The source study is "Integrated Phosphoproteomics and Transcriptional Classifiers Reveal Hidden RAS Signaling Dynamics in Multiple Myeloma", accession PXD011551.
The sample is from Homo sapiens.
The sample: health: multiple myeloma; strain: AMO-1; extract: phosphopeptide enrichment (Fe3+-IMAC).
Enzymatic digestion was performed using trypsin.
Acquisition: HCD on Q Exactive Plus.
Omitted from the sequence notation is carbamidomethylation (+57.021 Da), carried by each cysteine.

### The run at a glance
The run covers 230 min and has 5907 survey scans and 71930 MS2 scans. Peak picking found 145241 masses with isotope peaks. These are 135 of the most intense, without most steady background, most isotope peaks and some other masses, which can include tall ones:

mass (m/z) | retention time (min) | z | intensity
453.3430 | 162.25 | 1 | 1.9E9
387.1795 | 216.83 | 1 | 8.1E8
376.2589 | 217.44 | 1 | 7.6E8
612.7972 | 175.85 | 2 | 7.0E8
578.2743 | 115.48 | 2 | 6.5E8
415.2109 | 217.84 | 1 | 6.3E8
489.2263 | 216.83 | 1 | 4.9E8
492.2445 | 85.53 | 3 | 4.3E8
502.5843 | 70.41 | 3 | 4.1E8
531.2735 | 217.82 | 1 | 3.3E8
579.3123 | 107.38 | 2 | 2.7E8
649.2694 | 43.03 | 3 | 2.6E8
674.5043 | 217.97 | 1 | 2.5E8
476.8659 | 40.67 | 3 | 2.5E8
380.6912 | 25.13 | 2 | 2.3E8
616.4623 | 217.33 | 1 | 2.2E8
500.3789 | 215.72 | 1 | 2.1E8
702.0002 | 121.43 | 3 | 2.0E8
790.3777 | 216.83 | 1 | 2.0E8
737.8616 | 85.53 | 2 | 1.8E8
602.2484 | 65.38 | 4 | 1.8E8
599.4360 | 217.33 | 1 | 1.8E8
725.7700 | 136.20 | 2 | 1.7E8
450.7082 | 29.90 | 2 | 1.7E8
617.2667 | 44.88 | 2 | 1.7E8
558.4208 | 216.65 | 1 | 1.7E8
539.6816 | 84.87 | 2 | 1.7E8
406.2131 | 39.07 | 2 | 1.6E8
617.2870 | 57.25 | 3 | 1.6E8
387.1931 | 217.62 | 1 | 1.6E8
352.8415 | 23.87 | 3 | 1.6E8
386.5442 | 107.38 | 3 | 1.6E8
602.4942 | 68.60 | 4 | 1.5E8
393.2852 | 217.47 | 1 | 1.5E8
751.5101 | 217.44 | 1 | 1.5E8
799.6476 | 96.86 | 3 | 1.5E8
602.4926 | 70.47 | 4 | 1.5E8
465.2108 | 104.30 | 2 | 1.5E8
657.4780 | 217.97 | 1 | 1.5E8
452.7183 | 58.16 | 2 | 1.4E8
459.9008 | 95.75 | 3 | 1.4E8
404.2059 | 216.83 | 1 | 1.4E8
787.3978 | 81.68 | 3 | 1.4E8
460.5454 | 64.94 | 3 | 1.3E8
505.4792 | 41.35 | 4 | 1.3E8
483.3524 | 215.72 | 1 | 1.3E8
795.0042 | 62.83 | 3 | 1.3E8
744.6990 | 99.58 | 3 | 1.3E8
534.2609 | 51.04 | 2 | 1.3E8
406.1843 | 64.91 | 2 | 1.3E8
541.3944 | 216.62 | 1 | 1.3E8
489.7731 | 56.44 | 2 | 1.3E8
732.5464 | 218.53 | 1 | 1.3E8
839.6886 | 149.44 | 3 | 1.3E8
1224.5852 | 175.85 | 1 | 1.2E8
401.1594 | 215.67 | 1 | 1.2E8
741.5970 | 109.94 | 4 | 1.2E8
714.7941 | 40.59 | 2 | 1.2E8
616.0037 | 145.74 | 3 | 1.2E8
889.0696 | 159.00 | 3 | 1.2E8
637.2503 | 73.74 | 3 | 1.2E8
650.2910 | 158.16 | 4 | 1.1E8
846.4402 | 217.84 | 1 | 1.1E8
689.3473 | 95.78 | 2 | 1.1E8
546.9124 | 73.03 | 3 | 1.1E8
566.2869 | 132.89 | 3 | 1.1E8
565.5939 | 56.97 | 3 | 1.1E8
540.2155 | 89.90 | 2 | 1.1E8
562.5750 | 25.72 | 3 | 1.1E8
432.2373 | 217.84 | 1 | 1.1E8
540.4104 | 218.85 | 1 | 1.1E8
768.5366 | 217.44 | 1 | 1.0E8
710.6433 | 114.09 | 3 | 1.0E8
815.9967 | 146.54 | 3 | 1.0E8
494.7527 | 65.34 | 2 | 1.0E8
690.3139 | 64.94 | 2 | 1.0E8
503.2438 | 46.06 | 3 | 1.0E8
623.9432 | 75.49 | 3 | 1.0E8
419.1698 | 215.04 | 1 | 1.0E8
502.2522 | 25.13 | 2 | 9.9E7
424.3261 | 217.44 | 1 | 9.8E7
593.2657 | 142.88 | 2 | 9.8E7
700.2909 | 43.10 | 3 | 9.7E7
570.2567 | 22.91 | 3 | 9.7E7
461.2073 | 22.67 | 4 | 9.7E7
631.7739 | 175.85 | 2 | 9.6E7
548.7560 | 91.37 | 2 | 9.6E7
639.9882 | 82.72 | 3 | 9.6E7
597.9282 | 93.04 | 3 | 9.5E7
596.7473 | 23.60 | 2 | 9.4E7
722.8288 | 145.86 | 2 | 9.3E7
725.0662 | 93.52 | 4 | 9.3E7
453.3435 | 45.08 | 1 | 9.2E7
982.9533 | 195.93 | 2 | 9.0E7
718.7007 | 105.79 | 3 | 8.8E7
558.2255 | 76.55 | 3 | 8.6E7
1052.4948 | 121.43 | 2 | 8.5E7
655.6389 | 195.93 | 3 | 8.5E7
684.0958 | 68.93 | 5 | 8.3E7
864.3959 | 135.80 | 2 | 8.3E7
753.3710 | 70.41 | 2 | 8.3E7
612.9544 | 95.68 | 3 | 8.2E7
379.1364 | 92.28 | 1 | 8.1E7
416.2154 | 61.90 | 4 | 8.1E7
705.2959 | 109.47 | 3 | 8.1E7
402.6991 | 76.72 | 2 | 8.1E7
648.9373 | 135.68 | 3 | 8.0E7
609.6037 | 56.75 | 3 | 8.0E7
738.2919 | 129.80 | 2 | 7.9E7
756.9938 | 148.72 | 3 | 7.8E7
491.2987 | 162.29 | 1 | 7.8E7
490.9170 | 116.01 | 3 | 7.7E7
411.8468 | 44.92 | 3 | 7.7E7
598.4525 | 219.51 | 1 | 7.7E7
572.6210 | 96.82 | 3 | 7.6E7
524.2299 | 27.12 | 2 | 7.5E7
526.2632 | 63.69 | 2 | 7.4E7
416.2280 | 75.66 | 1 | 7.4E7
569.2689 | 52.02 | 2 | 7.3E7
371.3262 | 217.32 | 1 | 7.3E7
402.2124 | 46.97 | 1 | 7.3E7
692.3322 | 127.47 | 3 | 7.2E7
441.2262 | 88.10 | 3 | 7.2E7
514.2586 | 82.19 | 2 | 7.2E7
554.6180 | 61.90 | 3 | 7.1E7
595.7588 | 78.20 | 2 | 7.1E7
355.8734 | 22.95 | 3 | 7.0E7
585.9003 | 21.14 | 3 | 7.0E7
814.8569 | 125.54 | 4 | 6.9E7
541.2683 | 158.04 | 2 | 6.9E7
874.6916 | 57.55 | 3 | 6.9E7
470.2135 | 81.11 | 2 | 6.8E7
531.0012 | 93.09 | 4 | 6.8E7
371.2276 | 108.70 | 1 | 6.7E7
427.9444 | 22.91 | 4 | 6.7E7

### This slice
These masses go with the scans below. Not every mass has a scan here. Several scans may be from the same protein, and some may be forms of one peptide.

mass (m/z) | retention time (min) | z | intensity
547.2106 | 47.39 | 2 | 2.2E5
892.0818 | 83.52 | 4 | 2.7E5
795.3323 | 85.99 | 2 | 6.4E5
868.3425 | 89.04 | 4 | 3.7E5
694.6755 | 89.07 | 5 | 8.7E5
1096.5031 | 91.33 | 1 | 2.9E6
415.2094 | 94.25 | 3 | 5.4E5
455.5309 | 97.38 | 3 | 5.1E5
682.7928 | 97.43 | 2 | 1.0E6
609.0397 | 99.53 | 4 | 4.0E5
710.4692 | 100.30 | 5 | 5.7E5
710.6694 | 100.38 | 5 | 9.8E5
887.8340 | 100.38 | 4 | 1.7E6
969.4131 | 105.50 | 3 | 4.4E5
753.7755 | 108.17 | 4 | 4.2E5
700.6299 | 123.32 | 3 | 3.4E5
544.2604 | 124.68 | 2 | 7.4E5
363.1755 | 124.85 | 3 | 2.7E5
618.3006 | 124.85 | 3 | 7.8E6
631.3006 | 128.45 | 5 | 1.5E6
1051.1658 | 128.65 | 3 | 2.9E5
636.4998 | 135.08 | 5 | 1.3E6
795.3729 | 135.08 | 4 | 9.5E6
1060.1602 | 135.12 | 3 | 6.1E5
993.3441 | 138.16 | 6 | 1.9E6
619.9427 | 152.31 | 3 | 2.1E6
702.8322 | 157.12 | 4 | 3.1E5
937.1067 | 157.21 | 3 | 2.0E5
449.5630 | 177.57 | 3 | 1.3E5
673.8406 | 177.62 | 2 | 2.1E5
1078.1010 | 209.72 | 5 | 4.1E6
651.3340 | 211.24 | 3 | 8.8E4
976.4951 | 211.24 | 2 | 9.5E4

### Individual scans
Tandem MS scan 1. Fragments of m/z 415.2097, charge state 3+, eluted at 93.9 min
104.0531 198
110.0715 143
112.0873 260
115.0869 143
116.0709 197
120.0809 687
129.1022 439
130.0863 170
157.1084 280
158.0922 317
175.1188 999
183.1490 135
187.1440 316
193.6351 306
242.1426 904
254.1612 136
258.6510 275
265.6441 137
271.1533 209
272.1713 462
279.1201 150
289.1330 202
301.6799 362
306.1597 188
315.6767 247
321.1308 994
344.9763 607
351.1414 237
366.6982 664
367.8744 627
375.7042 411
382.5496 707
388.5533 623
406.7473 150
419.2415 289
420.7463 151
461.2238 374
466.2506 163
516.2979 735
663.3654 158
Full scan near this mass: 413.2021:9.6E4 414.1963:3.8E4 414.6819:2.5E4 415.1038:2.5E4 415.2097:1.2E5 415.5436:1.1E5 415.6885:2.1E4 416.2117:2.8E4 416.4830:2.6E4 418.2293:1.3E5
What each peak is: M immonium at 104.05, R-NH3 immonium at 112.09, F immonium at 120.08, b2^2 at 157.11, y1-NH3 at 158.09, y1 at 175.12, b4-H3PO4^2 at 242.14, y4^2 at 258.65, y2-NH3 at 289.13, y2 at 306.16, b5-H3PO4^2 at 315.68, y6-H3PO4^2 at 366.70, precursor-H3PO4^3 at 382.55, y3 at 419.24, b7-H3PO4^2 at 420.75, b7-NH3^2 at 461.22, y4 at 516.30, y5 at 663.37
Putative peptide: RRTS(+79.97)FPLMR, probability 0.75; else RRT(+79.97)SFPLMR, probability 0.20
Protein: SUN domain-containing ossification factor (SUCO, Q9UBS9)

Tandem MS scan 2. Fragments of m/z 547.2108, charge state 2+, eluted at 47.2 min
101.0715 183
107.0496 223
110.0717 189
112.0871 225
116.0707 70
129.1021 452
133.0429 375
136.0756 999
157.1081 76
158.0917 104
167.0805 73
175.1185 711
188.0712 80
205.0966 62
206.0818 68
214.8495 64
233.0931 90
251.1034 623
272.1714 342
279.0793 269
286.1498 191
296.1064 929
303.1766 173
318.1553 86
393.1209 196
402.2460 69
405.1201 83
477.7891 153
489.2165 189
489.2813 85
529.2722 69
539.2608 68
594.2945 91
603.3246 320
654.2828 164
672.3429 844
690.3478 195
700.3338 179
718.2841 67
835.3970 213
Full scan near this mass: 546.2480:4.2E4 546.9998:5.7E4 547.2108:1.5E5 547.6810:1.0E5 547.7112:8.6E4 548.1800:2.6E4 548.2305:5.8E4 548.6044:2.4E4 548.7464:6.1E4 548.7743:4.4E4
What each peak is: Q immonium at 101.07, R-NH3 immonium at 112.09, a1 at 133.04, Y immonium at 136.08, y1-H2O at 157.11, y1-NH3 at 158.09, y1 at 175.12, y2-NH3 at 286.15, a2 at 296.11, y2 at 303.18, b3-H3PO4 at 393.12, y3 at 402.25, y4 at 489.28, y5-NH3 at 529.27, y6 at 603.32, y7-H3PO4 at 672.34, y8-H3PO4 at 835.40
Putative peptide: CYS(+79.97)GGSVQR, probability 0.99
Protein: Protein FAM53B (FAM53B, Q14153)

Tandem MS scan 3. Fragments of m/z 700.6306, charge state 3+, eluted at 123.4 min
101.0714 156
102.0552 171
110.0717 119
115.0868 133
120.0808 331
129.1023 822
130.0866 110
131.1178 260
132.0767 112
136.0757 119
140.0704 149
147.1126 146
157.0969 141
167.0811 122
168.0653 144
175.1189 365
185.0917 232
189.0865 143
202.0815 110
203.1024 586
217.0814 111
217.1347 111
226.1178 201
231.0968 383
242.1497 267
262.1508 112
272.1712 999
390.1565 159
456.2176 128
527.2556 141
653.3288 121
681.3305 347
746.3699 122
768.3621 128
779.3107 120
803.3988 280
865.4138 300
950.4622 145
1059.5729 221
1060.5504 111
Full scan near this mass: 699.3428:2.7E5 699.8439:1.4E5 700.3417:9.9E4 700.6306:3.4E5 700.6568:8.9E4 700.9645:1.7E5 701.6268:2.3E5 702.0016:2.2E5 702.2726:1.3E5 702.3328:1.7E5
What each peak is: Q immonium at 101.07, E immonium at 102.06, F immonium at 120.08, internal SP-CO at 157.10, internal SP-H2O at 167.08, y1 at 175.12, internal SP at 185.09, internal NS at 202.08, a2 at 203.10, internal PQ at 226.12, b2 at 231.10, y2 at 272.17, y6^2 at 390.16, y4-H3PO4 at 456.22, y6-H3PO4 at 681.33, y7-H3PO4 at 768.36, y6 at 779.31, y8-H3PO4 at 865.41
Putative peptide: TEMDKSPFNSPSPQDS(+79.97)PR, probability 0.90
Protein: Nuclear factor 1 C-type (NFIC, P08651)

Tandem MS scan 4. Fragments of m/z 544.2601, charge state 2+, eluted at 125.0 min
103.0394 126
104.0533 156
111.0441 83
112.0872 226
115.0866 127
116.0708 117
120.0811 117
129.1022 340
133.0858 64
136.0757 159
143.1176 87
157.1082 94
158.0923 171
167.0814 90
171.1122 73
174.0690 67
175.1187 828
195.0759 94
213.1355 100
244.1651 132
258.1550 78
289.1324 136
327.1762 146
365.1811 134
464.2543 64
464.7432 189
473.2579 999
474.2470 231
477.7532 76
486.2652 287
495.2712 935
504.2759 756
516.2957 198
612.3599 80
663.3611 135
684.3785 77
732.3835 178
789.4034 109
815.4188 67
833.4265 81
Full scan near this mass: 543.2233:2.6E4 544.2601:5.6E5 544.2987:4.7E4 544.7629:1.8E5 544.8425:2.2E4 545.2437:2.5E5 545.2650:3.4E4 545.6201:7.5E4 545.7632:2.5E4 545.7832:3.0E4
What each peak is: M immonium at 104.05, R-NH3 immonium at 112.09, F immonium at 120.08, y1-H2O at 157.11, y1-NH3 at 158.09, y1 at 175.12, b2 at 258.16, y2-NH3 at 289.13, b3-H3PO4 at 327.18, b4-H3PO4 at 474.25, precursor-H3PO4^2 at 495.27, y4 at 516.30, y5 at 663.36, b6-H3PO4 at 684.38, y6-H3PO4 at 732.38, b7-H3PO4 at 815.42, y7-H3PO4 at 833.43
Putative peptide: RTS(+79.97)FPLMR, probability 0.99
Protein: SUN domain-containing ossification factor (SUCO, Q9UBS9)

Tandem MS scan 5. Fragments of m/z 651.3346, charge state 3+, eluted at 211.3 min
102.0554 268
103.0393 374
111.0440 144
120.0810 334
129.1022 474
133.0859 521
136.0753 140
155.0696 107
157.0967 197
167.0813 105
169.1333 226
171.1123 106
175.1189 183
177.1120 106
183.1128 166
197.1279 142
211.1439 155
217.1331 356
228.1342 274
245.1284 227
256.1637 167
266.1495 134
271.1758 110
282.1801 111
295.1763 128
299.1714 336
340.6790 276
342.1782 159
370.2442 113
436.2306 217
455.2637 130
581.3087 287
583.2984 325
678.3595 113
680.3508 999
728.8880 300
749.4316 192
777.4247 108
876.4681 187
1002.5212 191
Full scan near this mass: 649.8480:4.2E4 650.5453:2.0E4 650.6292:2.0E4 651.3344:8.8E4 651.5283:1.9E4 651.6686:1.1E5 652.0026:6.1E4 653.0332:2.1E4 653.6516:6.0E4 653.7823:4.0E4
What each peak is: F immonium at 120.08, a2 at 129.10, b2 at 157.10, internal PV-CO at 169.13, internal VA at 171.11, y1 at 175.12, internal PV at 197.13, internal PF-CO at 217.13, internal GVA at 228.13, internal PF at 245.13, b3 at 256.16, internal APP at 266.15, internal GVAA at 299.17, y6^2 at 340.68, internal PPF at 342.18, y4 at 436.23, internal PPFL at 455.26, y5 at 583.30, y6 at 680.35, y14-H3PO4^2 at 728.89, y8 at 876.47, y10-H3PO4 at 1002.52
Putative peptide: VGVAAPPFLGS(+79.97)PVPFGGFR, probability 0.99
Protein: Pygopus homolog 2 (PYGO2, Q9BRQ0)

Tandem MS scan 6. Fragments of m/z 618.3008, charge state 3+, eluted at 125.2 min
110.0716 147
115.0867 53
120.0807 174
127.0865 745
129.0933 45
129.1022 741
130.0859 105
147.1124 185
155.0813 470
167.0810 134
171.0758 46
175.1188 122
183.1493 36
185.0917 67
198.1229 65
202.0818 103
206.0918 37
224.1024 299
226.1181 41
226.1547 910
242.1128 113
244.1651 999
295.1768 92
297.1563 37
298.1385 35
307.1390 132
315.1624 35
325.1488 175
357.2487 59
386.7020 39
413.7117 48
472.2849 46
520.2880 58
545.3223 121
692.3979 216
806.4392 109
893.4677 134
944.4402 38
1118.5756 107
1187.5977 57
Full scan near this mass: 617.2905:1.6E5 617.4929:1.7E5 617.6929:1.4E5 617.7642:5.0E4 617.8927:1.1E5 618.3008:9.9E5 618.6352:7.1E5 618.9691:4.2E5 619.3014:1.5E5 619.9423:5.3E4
What each peak is: F immonium at 120.08, a2 at 127.09, y1-H2O at 129.10, y1-NH3 at 130.09, y1 at 147.11, b2 at 155.08, internal PS-H2O at 167.08, internal PS at 185.09, internal SN at 202.08, b3-H2O at 224.10, internal PGA at 226.12, y2-H2O at 226.15, b3 at 242.11, y2 at 244.17, b4-H2O at 325.15, y3 at 357.25, y5 at 545.32, y6 at 692.40, y7 at 806.44, y8 at 893.47, y11 at 1118.58, y12-H3PO4 at 1187.60
Putative peptide: GPSTPKS(+79.97)PGASNFSTLPK, probability 0.75; else GPST(+79.97)PKSPGASNFSTLPK, probability 0.20
Protein: Ubiquitin carboxyl-terminal hydrolase 15 (USP15, Q9Y4E8)

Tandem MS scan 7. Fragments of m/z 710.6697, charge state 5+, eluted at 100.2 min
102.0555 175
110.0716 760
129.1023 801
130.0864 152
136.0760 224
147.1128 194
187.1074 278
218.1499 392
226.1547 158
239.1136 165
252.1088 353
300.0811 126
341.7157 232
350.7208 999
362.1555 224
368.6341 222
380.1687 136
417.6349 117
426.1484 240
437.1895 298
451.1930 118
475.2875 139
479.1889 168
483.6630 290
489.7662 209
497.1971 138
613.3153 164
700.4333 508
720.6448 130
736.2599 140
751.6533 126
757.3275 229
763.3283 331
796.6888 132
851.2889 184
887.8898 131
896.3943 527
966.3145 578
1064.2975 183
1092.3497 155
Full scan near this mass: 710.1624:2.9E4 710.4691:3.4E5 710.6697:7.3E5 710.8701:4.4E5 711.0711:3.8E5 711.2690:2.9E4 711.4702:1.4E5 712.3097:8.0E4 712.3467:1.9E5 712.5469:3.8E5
What each peak is: E immonium at 102.06, H immonium at 110.07, y1-H2O at 129.10, y1-NH3 at 130.09, Y immonium at 136.08, y1 at 147.11, y2 at 218.15, internal PK at 226.15, internal TH at 239.11, b2 at 252.11, y6-H2O^2 at 341.72, y6^2 at 350.72, b3-H2O at 362.16, b7-H3PO4^2 at 368.63, b3 at 380.17, b8-H3PO4^2 at 426.15, b4 at 437.19, y4 at 475.29, b9-H3PO4^2 at 483.66, y8^2 at 489.77, internal EETH at 497.20, y6 at 700.43, b7-H3PO4 at 736.26, b8-H3PO4 at 851.29, y16-H3PO4^2 at 896.39, b9-H3PO4 at 966.31, b9 at 1064.30
Putative peptide: HNQGDS(+79.97)DDDVEETHPMDGNDS(+79.97)DYDPKKEAK with an M+1 precursor, probability 0.85; else none of these, probability 0.15
Protein: REST corepressor 3 (RCOR3, Q9P2K3)

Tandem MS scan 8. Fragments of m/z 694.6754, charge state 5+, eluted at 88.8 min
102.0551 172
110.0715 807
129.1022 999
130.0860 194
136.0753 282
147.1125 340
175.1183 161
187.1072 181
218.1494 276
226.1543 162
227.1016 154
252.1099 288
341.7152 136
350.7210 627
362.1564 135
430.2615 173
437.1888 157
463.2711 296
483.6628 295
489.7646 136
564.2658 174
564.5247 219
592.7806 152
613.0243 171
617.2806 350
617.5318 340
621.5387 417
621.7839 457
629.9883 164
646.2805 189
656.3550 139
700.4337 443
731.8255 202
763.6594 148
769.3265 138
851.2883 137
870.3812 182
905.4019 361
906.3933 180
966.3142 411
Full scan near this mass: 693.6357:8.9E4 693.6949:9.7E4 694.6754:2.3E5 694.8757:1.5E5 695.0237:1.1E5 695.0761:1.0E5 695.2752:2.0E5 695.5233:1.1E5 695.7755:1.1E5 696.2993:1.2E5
What each peak is: E immonium at 102.06, H immonium at 110.07, y1-H2O at 129.10, y1-NH3 at 130.09, Y immonium at 136.08, y1 at 147.11, y2 at 218.15, internal PK at 226.15, b2 at 252.11, y6-H2O^2 at 341.72, y6^2 at 350.72, b3-H2O at 362.16, b4 at 437.19, b9-H3PO4^2 at 483.66, y8^2 at 489.76, y6 at 700.43, y20^3 at 769.33, b8-H3PO4 at 851.29, y16^2 at 905.40, b9-H3PO4 at 966.31
Putative peptide: HNQGDS(+79.97)DDDVEETHPMDGNDSDYDPKKEAK with an M+1 precursor, probability 0.90
Protein: REST corepressor 3 (RCOR3, Q9P2K3)

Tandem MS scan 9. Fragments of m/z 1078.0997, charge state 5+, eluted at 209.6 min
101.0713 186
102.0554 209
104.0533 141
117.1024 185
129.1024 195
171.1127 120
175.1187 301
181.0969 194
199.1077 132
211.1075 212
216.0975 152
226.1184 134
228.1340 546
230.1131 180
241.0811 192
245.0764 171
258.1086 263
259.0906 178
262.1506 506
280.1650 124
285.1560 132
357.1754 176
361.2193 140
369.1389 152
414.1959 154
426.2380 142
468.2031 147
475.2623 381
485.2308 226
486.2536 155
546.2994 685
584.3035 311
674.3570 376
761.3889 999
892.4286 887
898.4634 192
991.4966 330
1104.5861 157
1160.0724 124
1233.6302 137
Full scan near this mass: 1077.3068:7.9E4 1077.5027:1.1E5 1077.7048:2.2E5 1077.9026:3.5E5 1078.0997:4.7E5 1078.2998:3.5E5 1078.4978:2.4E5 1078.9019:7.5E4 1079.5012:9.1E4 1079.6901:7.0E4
What each peak is: none made
Putative peptide: no peptide assigned

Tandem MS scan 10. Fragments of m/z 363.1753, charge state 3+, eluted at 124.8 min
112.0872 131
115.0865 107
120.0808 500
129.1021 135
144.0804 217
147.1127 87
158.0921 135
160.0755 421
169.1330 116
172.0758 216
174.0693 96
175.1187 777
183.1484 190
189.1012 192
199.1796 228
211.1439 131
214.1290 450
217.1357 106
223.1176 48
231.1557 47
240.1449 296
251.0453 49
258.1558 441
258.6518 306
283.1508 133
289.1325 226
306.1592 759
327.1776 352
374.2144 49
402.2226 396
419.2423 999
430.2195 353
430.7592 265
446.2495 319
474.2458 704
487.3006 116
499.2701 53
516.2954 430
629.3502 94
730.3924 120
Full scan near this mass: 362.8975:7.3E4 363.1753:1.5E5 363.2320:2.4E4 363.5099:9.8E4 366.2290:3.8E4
Same neutral mass as scan 4, in a different charge state and at about the same time. Recurring here: scan 4's b2, y1 and y4.
What each peak is: R-NH3 immonium at 112.09, F immonium at 120.08, y1-NH3 at 158.09, y1 at 175.12, internal PL-CO at 183.15, internal PL at 211.14, b2-H2O at 240.14, b2 at 258.16, y4^2 at 258.65, y2-NH3 at 289.13, y2 at 306.16, b3-H3PO4 at 327.18, y3 at 419.24, b4-H3PO4 at 474.25, y4-NH3 at 499.27, y4 at 516.30
Putative peptide: RTS(+79.97)FPLMR, probability 0.90; else RT(+79.97)SFPLMR, probability 0.05
Protein: SUN domain-containing ossification factor (SUCO, Q9UBS9)

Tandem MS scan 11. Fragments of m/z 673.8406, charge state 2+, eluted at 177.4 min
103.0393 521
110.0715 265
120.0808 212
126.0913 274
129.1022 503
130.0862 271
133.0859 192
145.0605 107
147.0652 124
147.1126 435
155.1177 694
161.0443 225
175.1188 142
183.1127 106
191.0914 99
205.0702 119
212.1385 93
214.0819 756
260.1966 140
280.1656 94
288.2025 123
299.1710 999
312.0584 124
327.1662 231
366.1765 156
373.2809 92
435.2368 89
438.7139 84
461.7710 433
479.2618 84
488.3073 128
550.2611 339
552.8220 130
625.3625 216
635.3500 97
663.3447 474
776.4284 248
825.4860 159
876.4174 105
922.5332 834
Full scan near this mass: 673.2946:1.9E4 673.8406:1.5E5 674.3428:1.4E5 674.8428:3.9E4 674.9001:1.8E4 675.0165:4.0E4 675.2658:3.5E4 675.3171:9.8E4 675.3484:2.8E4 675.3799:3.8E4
What each peak is: H immonium at 110.07, y1-H2O at 129.10, y1-NH3 at 130.09, b2 at 145.06, y1 at 147.11, b3-H3PO4 at 214.08, y2 at 260.20, b3 at 312.06, b4-H3PO4 at 327.17, internal LHD at 366.18, y3 at 373.28, internal PSLH at 435.24, b9-H3PO4^2 at 438.71, y8^2 at 461.77, internal LHDI at 479.26, y4 at 488.31, internal PSLHD at 550.26, y10-H3PO4^2 at 552.82, y5 at 625.36, internal PSLHDI at 663.34, y7 at 825.49, b9-H3PO4 at 876.42, y8 at 922.53
Putative peptide: SGS(+79.97)LPSLHDIIK, probability 0.98
Protein: SUN domain-containing ossification factor (SUCO, Q9UBS9)

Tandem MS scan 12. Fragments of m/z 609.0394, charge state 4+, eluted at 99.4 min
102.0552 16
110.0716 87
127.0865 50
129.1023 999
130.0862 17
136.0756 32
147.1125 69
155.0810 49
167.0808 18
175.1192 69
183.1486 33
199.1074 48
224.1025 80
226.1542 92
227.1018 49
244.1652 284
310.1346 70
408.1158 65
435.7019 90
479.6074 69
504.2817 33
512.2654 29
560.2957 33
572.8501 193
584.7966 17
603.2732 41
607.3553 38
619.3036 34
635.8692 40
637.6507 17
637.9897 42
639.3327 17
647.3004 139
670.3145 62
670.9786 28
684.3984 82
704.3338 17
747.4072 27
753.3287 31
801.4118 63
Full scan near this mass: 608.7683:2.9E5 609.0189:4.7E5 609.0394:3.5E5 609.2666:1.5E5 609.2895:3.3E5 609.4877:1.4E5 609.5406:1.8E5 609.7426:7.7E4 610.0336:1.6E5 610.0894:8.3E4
What each peak is: H immonium at 110.07, y1 at 175.12, b8-H3PO4^2 at 435.70, y11^2 at 572.85, y12-H3PO4^2 at 607.36, a5 at 619.30, y13-H3PO4^2 at 635.87, b5 at 647.30, y14-H3PO4^2 at 684.40
Putative peptide: HRDTHPGS(+79.97)PGS(+79.97)PGPALRPLPAR, probability 0.90
Protein: Zinc finger protein 444 (ZNF444, Q8N0Y2)

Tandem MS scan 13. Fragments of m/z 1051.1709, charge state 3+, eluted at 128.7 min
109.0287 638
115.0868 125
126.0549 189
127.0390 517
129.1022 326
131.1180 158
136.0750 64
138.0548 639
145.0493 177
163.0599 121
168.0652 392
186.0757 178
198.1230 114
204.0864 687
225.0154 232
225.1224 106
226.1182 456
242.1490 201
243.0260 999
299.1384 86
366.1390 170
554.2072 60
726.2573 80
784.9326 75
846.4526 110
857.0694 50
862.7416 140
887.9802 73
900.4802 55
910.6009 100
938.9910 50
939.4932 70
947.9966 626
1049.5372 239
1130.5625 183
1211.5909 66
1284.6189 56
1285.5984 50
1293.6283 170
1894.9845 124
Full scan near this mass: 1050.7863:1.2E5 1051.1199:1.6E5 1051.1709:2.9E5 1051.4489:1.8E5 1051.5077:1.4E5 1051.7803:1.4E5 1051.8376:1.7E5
What each peak is: y1-H2O at 129.10, b2-NH3 at 225.12, b2 at 242.15, y8 at 910.60, y23-H3PO4^2 at 1293.63
Putative peptide: IQPQPPDEDGDHS(+79.97)DKEDEQPQVVVLKK with an M+1 precursor, probability 0.60; else none of these, probability 0.40
Protein: Uncharacterized protein KIAA1143 (KIAA1143, Q96AT1), if the peptide is right

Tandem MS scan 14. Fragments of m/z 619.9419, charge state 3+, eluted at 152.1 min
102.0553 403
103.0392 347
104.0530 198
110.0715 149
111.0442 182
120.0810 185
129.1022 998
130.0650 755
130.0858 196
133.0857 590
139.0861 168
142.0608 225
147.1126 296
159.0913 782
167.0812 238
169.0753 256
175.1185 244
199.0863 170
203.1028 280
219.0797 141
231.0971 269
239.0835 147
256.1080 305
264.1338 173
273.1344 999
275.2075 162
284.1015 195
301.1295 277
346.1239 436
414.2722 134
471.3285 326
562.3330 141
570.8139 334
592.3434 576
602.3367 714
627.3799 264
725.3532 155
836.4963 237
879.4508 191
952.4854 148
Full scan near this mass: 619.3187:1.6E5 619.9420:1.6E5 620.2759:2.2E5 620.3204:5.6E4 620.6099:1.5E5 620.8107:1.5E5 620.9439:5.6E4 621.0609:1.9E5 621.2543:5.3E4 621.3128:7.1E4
What each peak is: E immonium at 102.06, M immonium at 104.05, y1-H2O at 129.10, y1-NH3 at 130.09, y1 at 147.11, W immonium at 159.09, a2 at 273.13, y2 at 275.21, b2-NH3 at 284.10, b2 at 301.13, internal TED at 346.12, y4 at 471.33, y6-H3PO4 at 627.38, y6 at 725.35, y9 at 952.49
Putative peptide: NWTEDMEGGISS(+79.97)PVKK, probability 0.75; else NWTEDMEGGIS(+79.97)SPVKK, probability 0.15
Protein: Nuclear factor 1 C-type (NFIC, P08651)

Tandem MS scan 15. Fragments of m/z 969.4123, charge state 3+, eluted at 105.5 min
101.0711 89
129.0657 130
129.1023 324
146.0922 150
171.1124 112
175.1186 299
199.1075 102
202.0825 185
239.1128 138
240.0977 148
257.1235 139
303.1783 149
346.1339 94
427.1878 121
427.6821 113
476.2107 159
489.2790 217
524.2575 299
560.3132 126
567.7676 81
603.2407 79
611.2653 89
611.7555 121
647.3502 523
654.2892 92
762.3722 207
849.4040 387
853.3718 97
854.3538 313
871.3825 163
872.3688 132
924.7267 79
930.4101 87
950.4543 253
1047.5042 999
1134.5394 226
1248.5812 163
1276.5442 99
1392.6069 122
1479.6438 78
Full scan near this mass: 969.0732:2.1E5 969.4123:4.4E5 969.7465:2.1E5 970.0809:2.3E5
What each peak is: a1 at 101.07, internal PT-CO at 171.11, y1 at 175.12, internal PT at 199.11, internal NS at 202.08, b2-H2O at 239.11, b2-NH3 at 240.10, b2 at 257.12, y2 at 303.18, internal SGSN at 346.13, y4 at 489.28, y10^2 at 524.26, y5 at 560.31, y11^2 at 567.77, y6 at 647.35, b6-NH3 at 654.29, y7 at 762.37, y8 at 849.40, b8-H3PO4 at 871.38, y9 at 950.45, y10 at 1047.50, y11 at 1134.54, y12 at 1248.58, y15 at 1479.64
Putative peptide: QQNSGRMS(+79.97)PMGTASGSNSPTSDSASVQR with an M+1 precursor, probability 0.35; else QQNSGRMSPMGT(+79.97)ASGSNSPTSDSASVQR with an M+1 precursor, probability 0.25; else QQNSGRMSPMGTAS(+79.97)GSNSPTSDSASVQR with an M+1 precursor, probability 0.25; else QQNSGRMSPMGTASGS(+79.97)NSPTSDSASVQR with an M+1 precursor, probability 0.15
Protein: AN1-type zinc finger protein 5 (ZFAND5, O76080)

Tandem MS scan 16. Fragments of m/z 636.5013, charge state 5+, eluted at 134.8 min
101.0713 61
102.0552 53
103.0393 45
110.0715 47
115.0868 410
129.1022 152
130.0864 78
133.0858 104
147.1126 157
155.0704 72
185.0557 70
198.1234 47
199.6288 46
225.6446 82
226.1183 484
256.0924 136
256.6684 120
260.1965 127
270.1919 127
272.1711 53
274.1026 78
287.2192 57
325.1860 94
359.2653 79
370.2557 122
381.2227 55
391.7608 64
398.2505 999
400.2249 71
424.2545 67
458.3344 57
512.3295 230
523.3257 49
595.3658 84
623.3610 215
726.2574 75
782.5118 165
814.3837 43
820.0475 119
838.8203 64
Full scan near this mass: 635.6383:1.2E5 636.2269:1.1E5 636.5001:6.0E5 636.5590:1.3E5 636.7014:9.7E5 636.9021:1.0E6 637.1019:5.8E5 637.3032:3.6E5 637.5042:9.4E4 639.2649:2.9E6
What each peak is: Q immonium at 101.07, E immonium at 102.06, H immonium at 110.07, y1-H2O at 129.10, y1-NH3 at 130.09, y1 at 147.11, internal QP-CO at 198.12, b3^2 at 199.63, internal QP at 226.12, y2 at 260.20, b2 at 270.19, internal PQV at 325.19, y3 at 359.27, a3 at 370.26, b3-NH3 at 381.22, y7^2 at 391.76, b3 at 398.25, internal PQVV at 424.25, y4 at 458.33, internal PQVVV at 523.33, a5 at 595.37, b5 at 623.36, y7 at 782.51
Putative peptide: RIQPQPPDEDGDHS(+79.97)DKEDEQPQVVVLK, probability 0.90
Protein: Uncharacterized protein KIAA1143 (KIAA1143, Q96AT1)

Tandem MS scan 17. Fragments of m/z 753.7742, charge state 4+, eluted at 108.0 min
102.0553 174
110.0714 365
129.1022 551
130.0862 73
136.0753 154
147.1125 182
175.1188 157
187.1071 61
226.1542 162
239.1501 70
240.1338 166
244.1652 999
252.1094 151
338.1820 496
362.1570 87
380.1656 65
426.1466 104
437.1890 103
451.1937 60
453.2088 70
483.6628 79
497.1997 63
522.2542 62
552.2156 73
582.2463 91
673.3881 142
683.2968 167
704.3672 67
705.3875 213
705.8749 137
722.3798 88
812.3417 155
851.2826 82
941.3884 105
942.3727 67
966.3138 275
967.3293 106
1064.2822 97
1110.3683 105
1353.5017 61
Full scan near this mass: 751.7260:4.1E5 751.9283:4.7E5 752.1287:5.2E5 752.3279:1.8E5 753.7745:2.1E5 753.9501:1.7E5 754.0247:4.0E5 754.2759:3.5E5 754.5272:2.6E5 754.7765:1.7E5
What each peak is: E immonium at 102.06, H immonium at 110.07, y1-H2O at 129.10, y1-NH3 at 130.09, Y immonium at 136.08, y1 at 147.11, y2-H2O at 226.15, y2 at 244.17, b2 at 252.11, b3-H2O at 362.16, b3 at 380.17, b8-H3PO4^2 at 426.15, b4 at 437.19, b9-H3PO4^2 at 483.66, internal EETH at 497.20, y4 at 522.25, b5 at 552.22, b8-H3PO4 at 851.28, b9-H3PO4 at 966.31, b9 at 1064.28
Putative peptide: HNQGDS(+79.97)DDDVEETHPMDGNDSDYDPK, probability 0.90
Protein: REST corepressor 3 (RCOR3, Q9P2K3)

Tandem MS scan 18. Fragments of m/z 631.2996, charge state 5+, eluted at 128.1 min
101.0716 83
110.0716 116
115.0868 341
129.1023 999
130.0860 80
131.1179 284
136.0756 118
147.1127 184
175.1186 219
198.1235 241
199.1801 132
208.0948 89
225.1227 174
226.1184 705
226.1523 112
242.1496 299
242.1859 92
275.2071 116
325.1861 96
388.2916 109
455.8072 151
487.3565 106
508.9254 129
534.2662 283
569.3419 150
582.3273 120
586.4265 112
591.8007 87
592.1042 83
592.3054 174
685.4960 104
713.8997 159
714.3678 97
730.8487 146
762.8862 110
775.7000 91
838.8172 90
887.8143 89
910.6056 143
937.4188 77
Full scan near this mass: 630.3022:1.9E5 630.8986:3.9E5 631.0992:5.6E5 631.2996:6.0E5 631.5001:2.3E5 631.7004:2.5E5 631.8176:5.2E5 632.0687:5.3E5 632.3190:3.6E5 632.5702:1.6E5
What each peak is: Q immonium at 101.07, H immonium at 110.07, y1-H2O at 129.10, y1-NH3 at 130.09, y1 at 147.11, b2-NH3 at 225.12, b2 at 242.15, y2 at 275.21, internal PQV at 325.19, y3 at 388.29, y8^2 at 455.81, y4 at 487.36, y5 at 586.43, y6 at 685.50, y8 at 910.61
Putative peptide: IQPQPPDEDGDHS(+79.97)DKEDEQPQVVVLKK with an M+2 precursor, probability 0.85; else none of these, probability 0.15
Protein: Uncharacterized protein KIAA1143 (KIAA1143, Q96AT1)

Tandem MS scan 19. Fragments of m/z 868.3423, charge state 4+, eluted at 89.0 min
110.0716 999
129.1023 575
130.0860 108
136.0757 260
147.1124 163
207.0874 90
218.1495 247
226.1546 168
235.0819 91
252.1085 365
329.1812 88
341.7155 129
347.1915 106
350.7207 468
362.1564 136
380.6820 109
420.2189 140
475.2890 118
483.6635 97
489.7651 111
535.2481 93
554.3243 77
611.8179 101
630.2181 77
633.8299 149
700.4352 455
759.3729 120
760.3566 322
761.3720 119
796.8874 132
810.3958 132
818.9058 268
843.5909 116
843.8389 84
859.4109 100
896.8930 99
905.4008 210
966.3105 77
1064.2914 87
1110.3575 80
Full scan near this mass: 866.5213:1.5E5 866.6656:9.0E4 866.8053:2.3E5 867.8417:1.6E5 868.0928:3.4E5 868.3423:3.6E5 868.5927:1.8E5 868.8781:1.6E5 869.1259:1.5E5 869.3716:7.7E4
What each peak is: H immonium at 110.07, y1-H2O at 129.10, y1-NH3 at 130.09, Y immonium at 136.08, y1 at 147.11, y2 at 218.15, internal PK at 226.15, b2-NH3 at 235.08, b2 at 252.11, y3-H2O at 329.18, y6-H2O^2 at 341.72, y3 at 347.19, y6^2 at 350.72, b3-H2O at 362.16, y4 at 475.29, b9-H3PO4^2 at 483.66, y8^2 at 489.77, internal PKKEA at 554.32, internal PMDGND at 630.22, y6 at 700.44, y16-NH3^2 at 896.89, y16^2 at 905.40, b9-H3PO4 at 966.31, b9 at 1064.29
Putative peptide: HNQGDS(+79.97)DDDVEETHPMDGNDSDYDPKKEAK with an M+2 precursor, probability 0.90
Protein: REST corepressor 3 (RCOR3, Q9P2K3)

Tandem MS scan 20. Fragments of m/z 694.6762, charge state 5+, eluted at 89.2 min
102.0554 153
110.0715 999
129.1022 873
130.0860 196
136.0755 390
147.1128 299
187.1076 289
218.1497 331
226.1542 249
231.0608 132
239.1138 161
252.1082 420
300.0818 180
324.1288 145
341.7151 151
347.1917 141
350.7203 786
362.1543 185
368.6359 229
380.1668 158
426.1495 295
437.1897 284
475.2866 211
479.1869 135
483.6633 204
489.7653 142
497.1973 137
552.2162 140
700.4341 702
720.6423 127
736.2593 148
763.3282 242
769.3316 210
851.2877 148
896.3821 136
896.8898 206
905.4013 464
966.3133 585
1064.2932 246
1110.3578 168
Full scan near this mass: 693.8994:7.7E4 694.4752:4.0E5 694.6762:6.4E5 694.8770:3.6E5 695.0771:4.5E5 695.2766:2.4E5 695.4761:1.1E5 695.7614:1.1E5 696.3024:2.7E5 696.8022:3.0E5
What each peak is: E immonium at 102.06, H immonium at 110.07, y1-H2O at 129.10, y1-NH3 at 130.09, Y immonium at 136.08, y1 at 147.11, y2 at 218.15, internal PK at 226.15, internal DD at 231.06, internal TH at 239.11, b2 at 252.11, y6-H2O^2 at 341.72, y3 at 347.19, y6^2 at 350.72, b3-H2O at 362.15, b7-H3PO4^2 at 368.64, b3 at 380.17, b8-H3PO4^2 at 426.15, b4 at 437.19, y4 at 475.29, b9-H3PO4^2 at 483.66, y8^2 at 489.77, internal EETH at 497.20, b5 at 552.22, y6 at 700.43, b7-H3PO4 at 736.26, y20^3 at 769.33, b8-H3PO4 at 851.29, y16-NH3^2 at 896.89, y16^2 at 905.40, b9-H3PO4 at 966.31, b9 at 1064.29
Putative peptide: HNQGDS(+79.97)DDDVEETHPMDGNDSDYDPKKEAK with an M+1 precursor, probability 0.99
Protein: REST corepressor 3 (RCOR3, Q9P2K3)

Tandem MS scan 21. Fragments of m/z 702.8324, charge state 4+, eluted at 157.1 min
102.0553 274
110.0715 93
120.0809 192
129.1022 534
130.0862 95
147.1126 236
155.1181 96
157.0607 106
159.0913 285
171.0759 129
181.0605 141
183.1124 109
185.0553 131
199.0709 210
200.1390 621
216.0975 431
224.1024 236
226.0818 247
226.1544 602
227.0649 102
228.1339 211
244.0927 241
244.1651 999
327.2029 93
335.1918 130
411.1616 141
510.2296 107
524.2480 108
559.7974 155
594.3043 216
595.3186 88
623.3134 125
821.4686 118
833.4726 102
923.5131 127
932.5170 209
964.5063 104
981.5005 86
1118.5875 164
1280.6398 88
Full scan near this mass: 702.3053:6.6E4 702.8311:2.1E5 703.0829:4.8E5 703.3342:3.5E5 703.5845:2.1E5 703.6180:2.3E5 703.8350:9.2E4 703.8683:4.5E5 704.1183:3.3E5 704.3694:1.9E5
What each peak is: E immonium at 102.06, F immonium at 120.08, y1-H2O at 129.10, y1-NH3 at 130.09, y1 at 147.11, W immonium at 159.09, a2 at 216.10, b2-H2O at 226.08, y2-H2O at 226.15, b2-NH3 at 227.06, b2 at 244.09, y2 at 244.17, internal TPK at 327.20, y11^2 at 559.80, y12-H3PO4^2 at 594.30, y9 at 964.51, y11 at 1118.59
Putative peptide: NEDGTWPRGPSTPKS(+79.97)PGASNFSTLPK, probability 0.50; else NEDGTWPRGPST(+79.97)PKSPGASNFSTLPK, probability 0.05; else none of these, probability 0.45
Protein: Ubiquitin carboxyl-terminal hydrolase 15 (USP15, Q9Y4E8), if the peptide is right

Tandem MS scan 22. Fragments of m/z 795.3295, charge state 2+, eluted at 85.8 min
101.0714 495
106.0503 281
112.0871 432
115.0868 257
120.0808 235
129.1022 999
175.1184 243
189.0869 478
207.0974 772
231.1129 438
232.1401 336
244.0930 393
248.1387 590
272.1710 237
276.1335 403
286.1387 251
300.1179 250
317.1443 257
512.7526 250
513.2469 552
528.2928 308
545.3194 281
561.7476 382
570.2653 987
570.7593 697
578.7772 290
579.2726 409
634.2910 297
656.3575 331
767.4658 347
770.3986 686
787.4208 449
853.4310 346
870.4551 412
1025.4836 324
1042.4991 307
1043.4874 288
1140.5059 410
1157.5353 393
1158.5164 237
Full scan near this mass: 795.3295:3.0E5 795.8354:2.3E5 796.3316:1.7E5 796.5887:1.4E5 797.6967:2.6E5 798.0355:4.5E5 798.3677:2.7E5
What each peak is: a1 at 101.07, y1 at 106.05, R-NH3 immonium at 112.09, F immonium at 120.08, y2-H2O at 189.09, y2 at 207.10, internal DQ at 244.09, a2 at 248.14, b2 at 276.13, y3-H2O at 317.14, b4-NH3 at 528.29, b4 at 545.32, b10-H3PO4^2 at 579.27, b5-NH3 at 656.36, b6-NH3 at 770.40, b6 at 787.42, b7-H3PO4 at 870.46, b9-H3PO4 at 1042.50, b10-H3PO4 at 1157.54
Putative peptide: QFLRQNT(+79.97)GDDQTS, probability 0.80; else QFLRQNTGDDQT(+79.97)S, probability 0.05; else none of these, probability 0.15
Protein: Golgi apparatus membrane protein TVP23 homolog B (TVP23B, Q9NYZ1)

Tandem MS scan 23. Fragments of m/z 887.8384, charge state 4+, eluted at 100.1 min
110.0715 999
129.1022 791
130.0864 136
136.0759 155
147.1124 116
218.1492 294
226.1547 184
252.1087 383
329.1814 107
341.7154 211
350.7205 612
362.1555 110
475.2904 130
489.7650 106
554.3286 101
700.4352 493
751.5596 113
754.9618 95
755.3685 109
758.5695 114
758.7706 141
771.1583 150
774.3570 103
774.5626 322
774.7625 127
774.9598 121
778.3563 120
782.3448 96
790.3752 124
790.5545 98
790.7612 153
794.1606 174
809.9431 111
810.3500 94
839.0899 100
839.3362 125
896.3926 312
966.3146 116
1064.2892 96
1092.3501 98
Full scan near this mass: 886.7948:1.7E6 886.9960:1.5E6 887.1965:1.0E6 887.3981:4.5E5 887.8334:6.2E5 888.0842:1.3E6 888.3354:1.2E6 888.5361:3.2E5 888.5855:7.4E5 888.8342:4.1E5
Compared with scan 17, the neutral mass is about 536.26 Da heavier. Recurring here: that scan's b2, b9 and y1.
What each peak is: H immonium at 110.07, y1-H2O at 129.10, y1-NH3 at 130.09, Y immonium at 136.08, y1 at 147.11, y2 at 218.15, internal PK at 226.15, b2 at 252.11, y3-H2O at 329.18, y6-H2O^2 at 341.72, y6^2 at 350.72, b3-H2O at 362.16, y4 at 475.29, y8^2 at 489.77, internal PKKEA at 554.33, y6 at 700.44, y14-H3PO4^2 at 782.34, y16-H3PO4^2 at 896.39, b9-H3PO4 at 966.31, b9 at 1064.29
Putative peptide: HNQGDS(+79.97)DDDVEETHPMDGNDS(+79.97)DYDPKKEAK, probability 0.85; else none of these, probability 0.15
Protein: REST corepressor 3 (RCOR3, Q9P2K3)

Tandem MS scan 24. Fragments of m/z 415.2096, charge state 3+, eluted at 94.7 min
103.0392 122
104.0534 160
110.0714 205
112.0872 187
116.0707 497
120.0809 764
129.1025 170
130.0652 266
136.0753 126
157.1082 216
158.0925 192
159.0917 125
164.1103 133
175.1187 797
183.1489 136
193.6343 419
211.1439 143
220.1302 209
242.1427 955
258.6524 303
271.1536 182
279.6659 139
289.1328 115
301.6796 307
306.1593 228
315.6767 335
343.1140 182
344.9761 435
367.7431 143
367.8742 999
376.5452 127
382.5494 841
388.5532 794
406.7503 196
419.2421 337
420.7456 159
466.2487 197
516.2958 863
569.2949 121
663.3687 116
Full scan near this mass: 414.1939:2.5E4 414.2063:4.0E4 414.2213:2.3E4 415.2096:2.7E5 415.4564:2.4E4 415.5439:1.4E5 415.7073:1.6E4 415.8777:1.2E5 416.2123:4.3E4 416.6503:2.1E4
Relative to scan 4, this peptide measures about 156.10 Da heavier. Recurring here: that scan's y1, y4 and y5.
What each peak is: M immonium at 104.05, R-NH3 immonium at 112.09, F immonium at 120.08, b2^2 at 157.11, y1-NH3 at 158.09, y1 at 175.12, internal PL-CO at 183.15, internal PL at 211.14, b4-H3PO4^2 at 242.14, y4^2 at 258.65, y2-NH3 at 289.13, y2 at 306.16, b5-H3PO4^2 at 315.68, precursor-H3PO4^3 at 382.55, y3 at 419.24, b7-H3PO4^2 at 420.75, y4 at 516.30, y5 at 663.37
Putative peptide: RRTS(+79.97)FPLMR, probability 0.75; else RRT(+79.97)SFPLMR, probability 0.25
Protein: SUN domain-containing ossification factor (SUCO, Q9UBS9)

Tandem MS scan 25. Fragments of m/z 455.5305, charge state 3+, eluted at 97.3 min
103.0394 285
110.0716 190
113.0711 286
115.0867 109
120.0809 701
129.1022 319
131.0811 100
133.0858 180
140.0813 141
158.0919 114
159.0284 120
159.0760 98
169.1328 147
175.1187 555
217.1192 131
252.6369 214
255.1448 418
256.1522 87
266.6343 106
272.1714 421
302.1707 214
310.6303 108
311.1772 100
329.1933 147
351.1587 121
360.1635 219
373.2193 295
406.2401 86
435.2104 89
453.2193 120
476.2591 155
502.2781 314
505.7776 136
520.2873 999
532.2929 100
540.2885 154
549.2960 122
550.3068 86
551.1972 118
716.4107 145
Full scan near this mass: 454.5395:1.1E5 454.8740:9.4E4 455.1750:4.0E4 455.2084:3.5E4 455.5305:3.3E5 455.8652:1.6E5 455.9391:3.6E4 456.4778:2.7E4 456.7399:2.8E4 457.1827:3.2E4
What each peak is: F immonium at 120.08, a2 at 131.08, y1-NH3 at 158.09, b2 at 159.08, y1 at 175.12, y2-NH3 at 255.14, y2 at 272.17, y3 at 373.22, y4-H2O at 502.28, y4 at 520.29, b5-H3PO4 at 551.20, y6 at 716.41
Putative peptide: ASS(+79.97)RS(+79.97)PVFTPR, probability 0.90; else AS(+79.97)SRS(+79.97)PVFTPR, probability 0.05
Protein: Isoform 3 of Guanine nucleotide exchange factor VAV2 (VAV2, P52735-3)

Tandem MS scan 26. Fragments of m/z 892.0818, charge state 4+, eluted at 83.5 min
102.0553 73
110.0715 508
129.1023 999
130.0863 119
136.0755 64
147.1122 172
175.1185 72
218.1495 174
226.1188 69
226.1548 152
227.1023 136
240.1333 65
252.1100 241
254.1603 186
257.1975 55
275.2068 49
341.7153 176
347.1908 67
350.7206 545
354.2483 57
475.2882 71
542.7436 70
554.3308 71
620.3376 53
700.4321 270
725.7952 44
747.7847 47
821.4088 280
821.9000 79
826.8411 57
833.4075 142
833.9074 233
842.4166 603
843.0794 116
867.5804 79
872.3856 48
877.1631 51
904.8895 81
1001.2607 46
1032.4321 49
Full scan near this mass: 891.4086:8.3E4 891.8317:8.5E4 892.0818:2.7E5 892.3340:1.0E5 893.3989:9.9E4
What each peak is: E immonium at 102.06, H immonium at 110.07, y1-H2O at 129.10, y1-NH3 at 130.09, Y immonium at 136.08, y1 at 147.11, y2 at 218.15, b2 at 252.11, y6-H2O^2 at 341.72, y3 at 347.19, y6^2 at 350.72, internal PKK at 354.25, y4 at 475.29, internal PKKEA at 554.33, y6 at 700.43
Putative peptide: HNQGDS(+79.97)DDDVEETHPM(+15.99)DGNDS(+79.97)DYDPKKEAK with an M+1 precursor, probability 0.25; else HNQGDS(+79.97)DDDVEET(+79.97)HPM(+15.99)DGNDSDYDPKKEAK with an M+1 precursor, probability 0.10; else HNQGDS(+79.97)DDDVEETHPM(+15.99)DGNDSDY(+79.97)DPKKEAK with an M+1 precursor, probability 0.10; else none of these, probability 0.55
Protein: REST corepressor 3 (RCOR3, Q9P2K3), if the peptide is right

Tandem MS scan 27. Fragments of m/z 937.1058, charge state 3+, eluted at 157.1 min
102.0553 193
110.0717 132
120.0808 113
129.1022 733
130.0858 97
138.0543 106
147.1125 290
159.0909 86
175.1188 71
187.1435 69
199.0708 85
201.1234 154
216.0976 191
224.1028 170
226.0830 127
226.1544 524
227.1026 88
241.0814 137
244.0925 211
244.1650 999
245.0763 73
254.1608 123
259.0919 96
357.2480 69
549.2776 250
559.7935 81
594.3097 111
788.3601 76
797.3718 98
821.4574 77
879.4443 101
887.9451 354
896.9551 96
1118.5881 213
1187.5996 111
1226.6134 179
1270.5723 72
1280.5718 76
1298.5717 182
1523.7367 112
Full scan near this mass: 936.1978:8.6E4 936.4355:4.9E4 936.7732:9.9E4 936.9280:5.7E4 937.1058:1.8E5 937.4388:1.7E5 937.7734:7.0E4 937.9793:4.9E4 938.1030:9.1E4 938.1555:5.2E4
What each peak is: E immonium at 102.06, F immonium at 120.08, y1-H2O at 129.10, y1-NH3 at 130.09, y1 at 147.11, W immonium at 159.09, a2 at 216.10, b2-H2O at 226.08, y2-H2O at 226.15, b2 at 244.09, y2 at 244.17, internal ED at 245.08, internal PR at 254.16, y3 at 357.25, y11^2 at 559.79, y12-H3PO4^2 at 594.31, y11 at 1118.59, y12-H3PO4 at 1187.60, a12 at 1270.57, b12-H2O at 1280.57, b12 at 1298.57, b14 at 1523.74
Putative peptide: NEDGTWPRGPSTPKS(+79.97)PGASNFSTLPK with an M+1 precursor, probability 0.90
Protein: Ubiquitin carboxyl-terminal hydrolase 15 (USP15, Q9Y4E8)

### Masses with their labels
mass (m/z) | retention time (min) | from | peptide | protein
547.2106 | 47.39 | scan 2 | CYS(+79.97)GGSVQR | FAM53B
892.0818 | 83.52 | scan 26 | HNQGDS(+79.97)DDDVEETHPM(+15.99)DGNDS(+79.97)DYDPKKEAK with an M+1 precursor (only a guess) | RCOR3, if the peptide is right
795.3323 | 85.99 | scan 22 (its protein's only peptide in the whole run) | QFLRQNT(+79.97)GDDQTS (site uncertain) | TVP23B (rests on one peptide)
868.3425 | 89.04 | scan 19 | HNQGDS(+79.97)DDDVEETHPMDGNDSDYDPKKEAK with an M+2 precursor | RCOR3
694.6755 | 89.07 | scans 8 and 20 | HNQGDS(+79.97)DDDVEETHPMDGNDSDYDPKKEAK with an M+1 precursor | RCOR3
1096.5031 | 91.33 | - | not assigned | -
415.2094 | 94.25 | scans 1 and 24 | RRTS(+79.97)FPLMR (site uncertain) | SUCO
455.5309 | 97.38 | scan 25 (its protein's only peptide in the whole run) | ASS(+79.97)RS(+79.97)PVFTPR (site uncertain) | VAV2 (rests on one peptide)
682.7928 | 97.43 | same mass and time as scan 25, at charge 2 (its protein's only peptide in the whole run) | ASS(+79.97)RS(+79.97)PVFTPR (site uncertain) | VAV2 (rests on one peptide)
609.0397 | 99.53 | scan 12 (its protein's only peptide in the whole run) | HRDTHPGS(+79.97)PGS(+79.97)PGPALRPLPAR | ZNF444 (rests on one peptide)
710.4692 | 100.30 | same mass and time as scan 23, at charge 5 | HNQGDS(+79.97)DDDVEETHPMDGNDS(+79.97)DYDPKKEAK | RCOR3
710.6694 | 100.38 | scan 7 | HNQGDS(+79.97)DDDVEETHPMDGNDS(+79.97)DYDPKKEAK with an M+1 precursor | RCOR3
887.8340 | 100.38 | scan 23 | HNQGDS(+79.97)DDDVEETHPMDGNDS(+79.97)DYDPKKEAK | RCOR3
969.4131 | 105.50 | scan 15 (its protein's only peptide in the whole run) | QQNSGRMS(+79.97)PMGTASGSNSPTSDSASVQR with an M+1 precursor (site uncertain) | ZFAND5 (rests on one peptide)
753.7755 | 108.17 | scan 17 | HNQGDS(+79.97)DDDVEETHPMDGNDSDYDPK | RCOR3
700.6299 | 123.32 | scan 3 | TEMDKSPFNSPSPQDS(+79.97)PR | NFIC
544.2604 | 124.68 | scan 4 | RTS(+79.97)FPLMR | SUCO
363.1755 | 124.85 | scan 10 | RTS(+79.97)FPLMR (site uncertain) | SUCO
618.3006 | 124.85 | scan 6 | GPSTPKS(+79.97)PGASNFSTLPK (site uncertain) | USP15
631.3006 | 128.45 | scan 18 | IQPQPPDEDGDHS(+79.97)DKEDEQPQVVVLKK with an M+2 precursor | KIAA1143
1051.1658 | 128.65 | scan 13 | IQPQPPDEDGDHS(+79.97)DKEDEQPQVVVLKK with an M+1 precursor (uncertain) | KIAA1143, if the peptide is right
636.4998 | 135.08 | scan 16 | RIQPQPPDEDGDHS(+79.97)DKEDEQPQVVVLK | KIAA1143
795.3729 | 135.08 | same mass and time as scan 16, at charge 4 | RIQPQPPDEDGDHS(+79.97)DKEDEQPQVVVLK | KIAA1143
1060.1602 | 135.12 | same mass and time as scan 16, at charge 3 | RIQPQPPDEDGDHS(+79.97)DKEDEQPQVVVLK | KIAA1143
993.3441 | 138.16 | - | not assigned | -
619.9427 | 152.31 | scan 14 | NWTEDMEGGISS(+79.97)PVKK (site uncertain) | NFIC
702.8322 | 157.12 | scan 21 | NEDGTWPRGPSTPKS(+79.97)PGASNFSTLPK (only a guess) | USP15, if the peptide is right
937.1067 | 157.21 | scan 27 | NEDGTWPRGPSTPKS(+79.97)PGASNFSTLPK with an M+1 precursor | USP15
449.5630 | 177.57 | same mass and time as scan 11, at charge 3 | SGS(+79.97)LPSLHDIIK | SUCO
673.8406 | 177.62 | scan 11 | SGS(+79.97)LPSLHDIIK | SUCO
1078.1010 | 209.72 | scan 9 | not assigned | -
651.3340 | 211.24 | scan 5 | VGVAAPPFLGS(+79.97)PVPFGGFR | PYGO2
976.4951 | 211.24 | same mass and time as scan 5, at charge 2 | VGVAAPPFLGS(+79.97)PVPFGGFR | PYGO2

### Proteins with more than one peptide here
- Scans 1, 4, 10, 11 and 24: 3 peptides of SUN domain-containing ossification factor (SUCO, Q9UBS9). These scans cover residues 1070-1078 and 1224-1235 of its 1254 residues.
- Scans 3 and 14: 2 peptides of Nuclear factor 1 C-type (NFIC, P08651). These scans cover residues 312-345 of its 508 residues.
- Scans 6 and 27: 2 peptides of Ubiquitin carboxyl-terminal hydrolase 15 (USP15, Q9Y4E8). These scans cover residues 215-240 of its 981 residues. Scan 21 may belong here too.
- Scans 7, 8, 17, 19, 20 and 23: 2 peptides of REST corepressor 3 (RCOR3, Q9P2K3). These scans cover residues 151-180 of its 495 residues. Scan 26 may belong here too.
- Scans 16 and 18: 2 peptides of Uncharacterized protein KIAA1143 (KIAA1143, Q96AT1). These scans cover residues 37-64 of its 154 residues. Scan 13 may belong here too.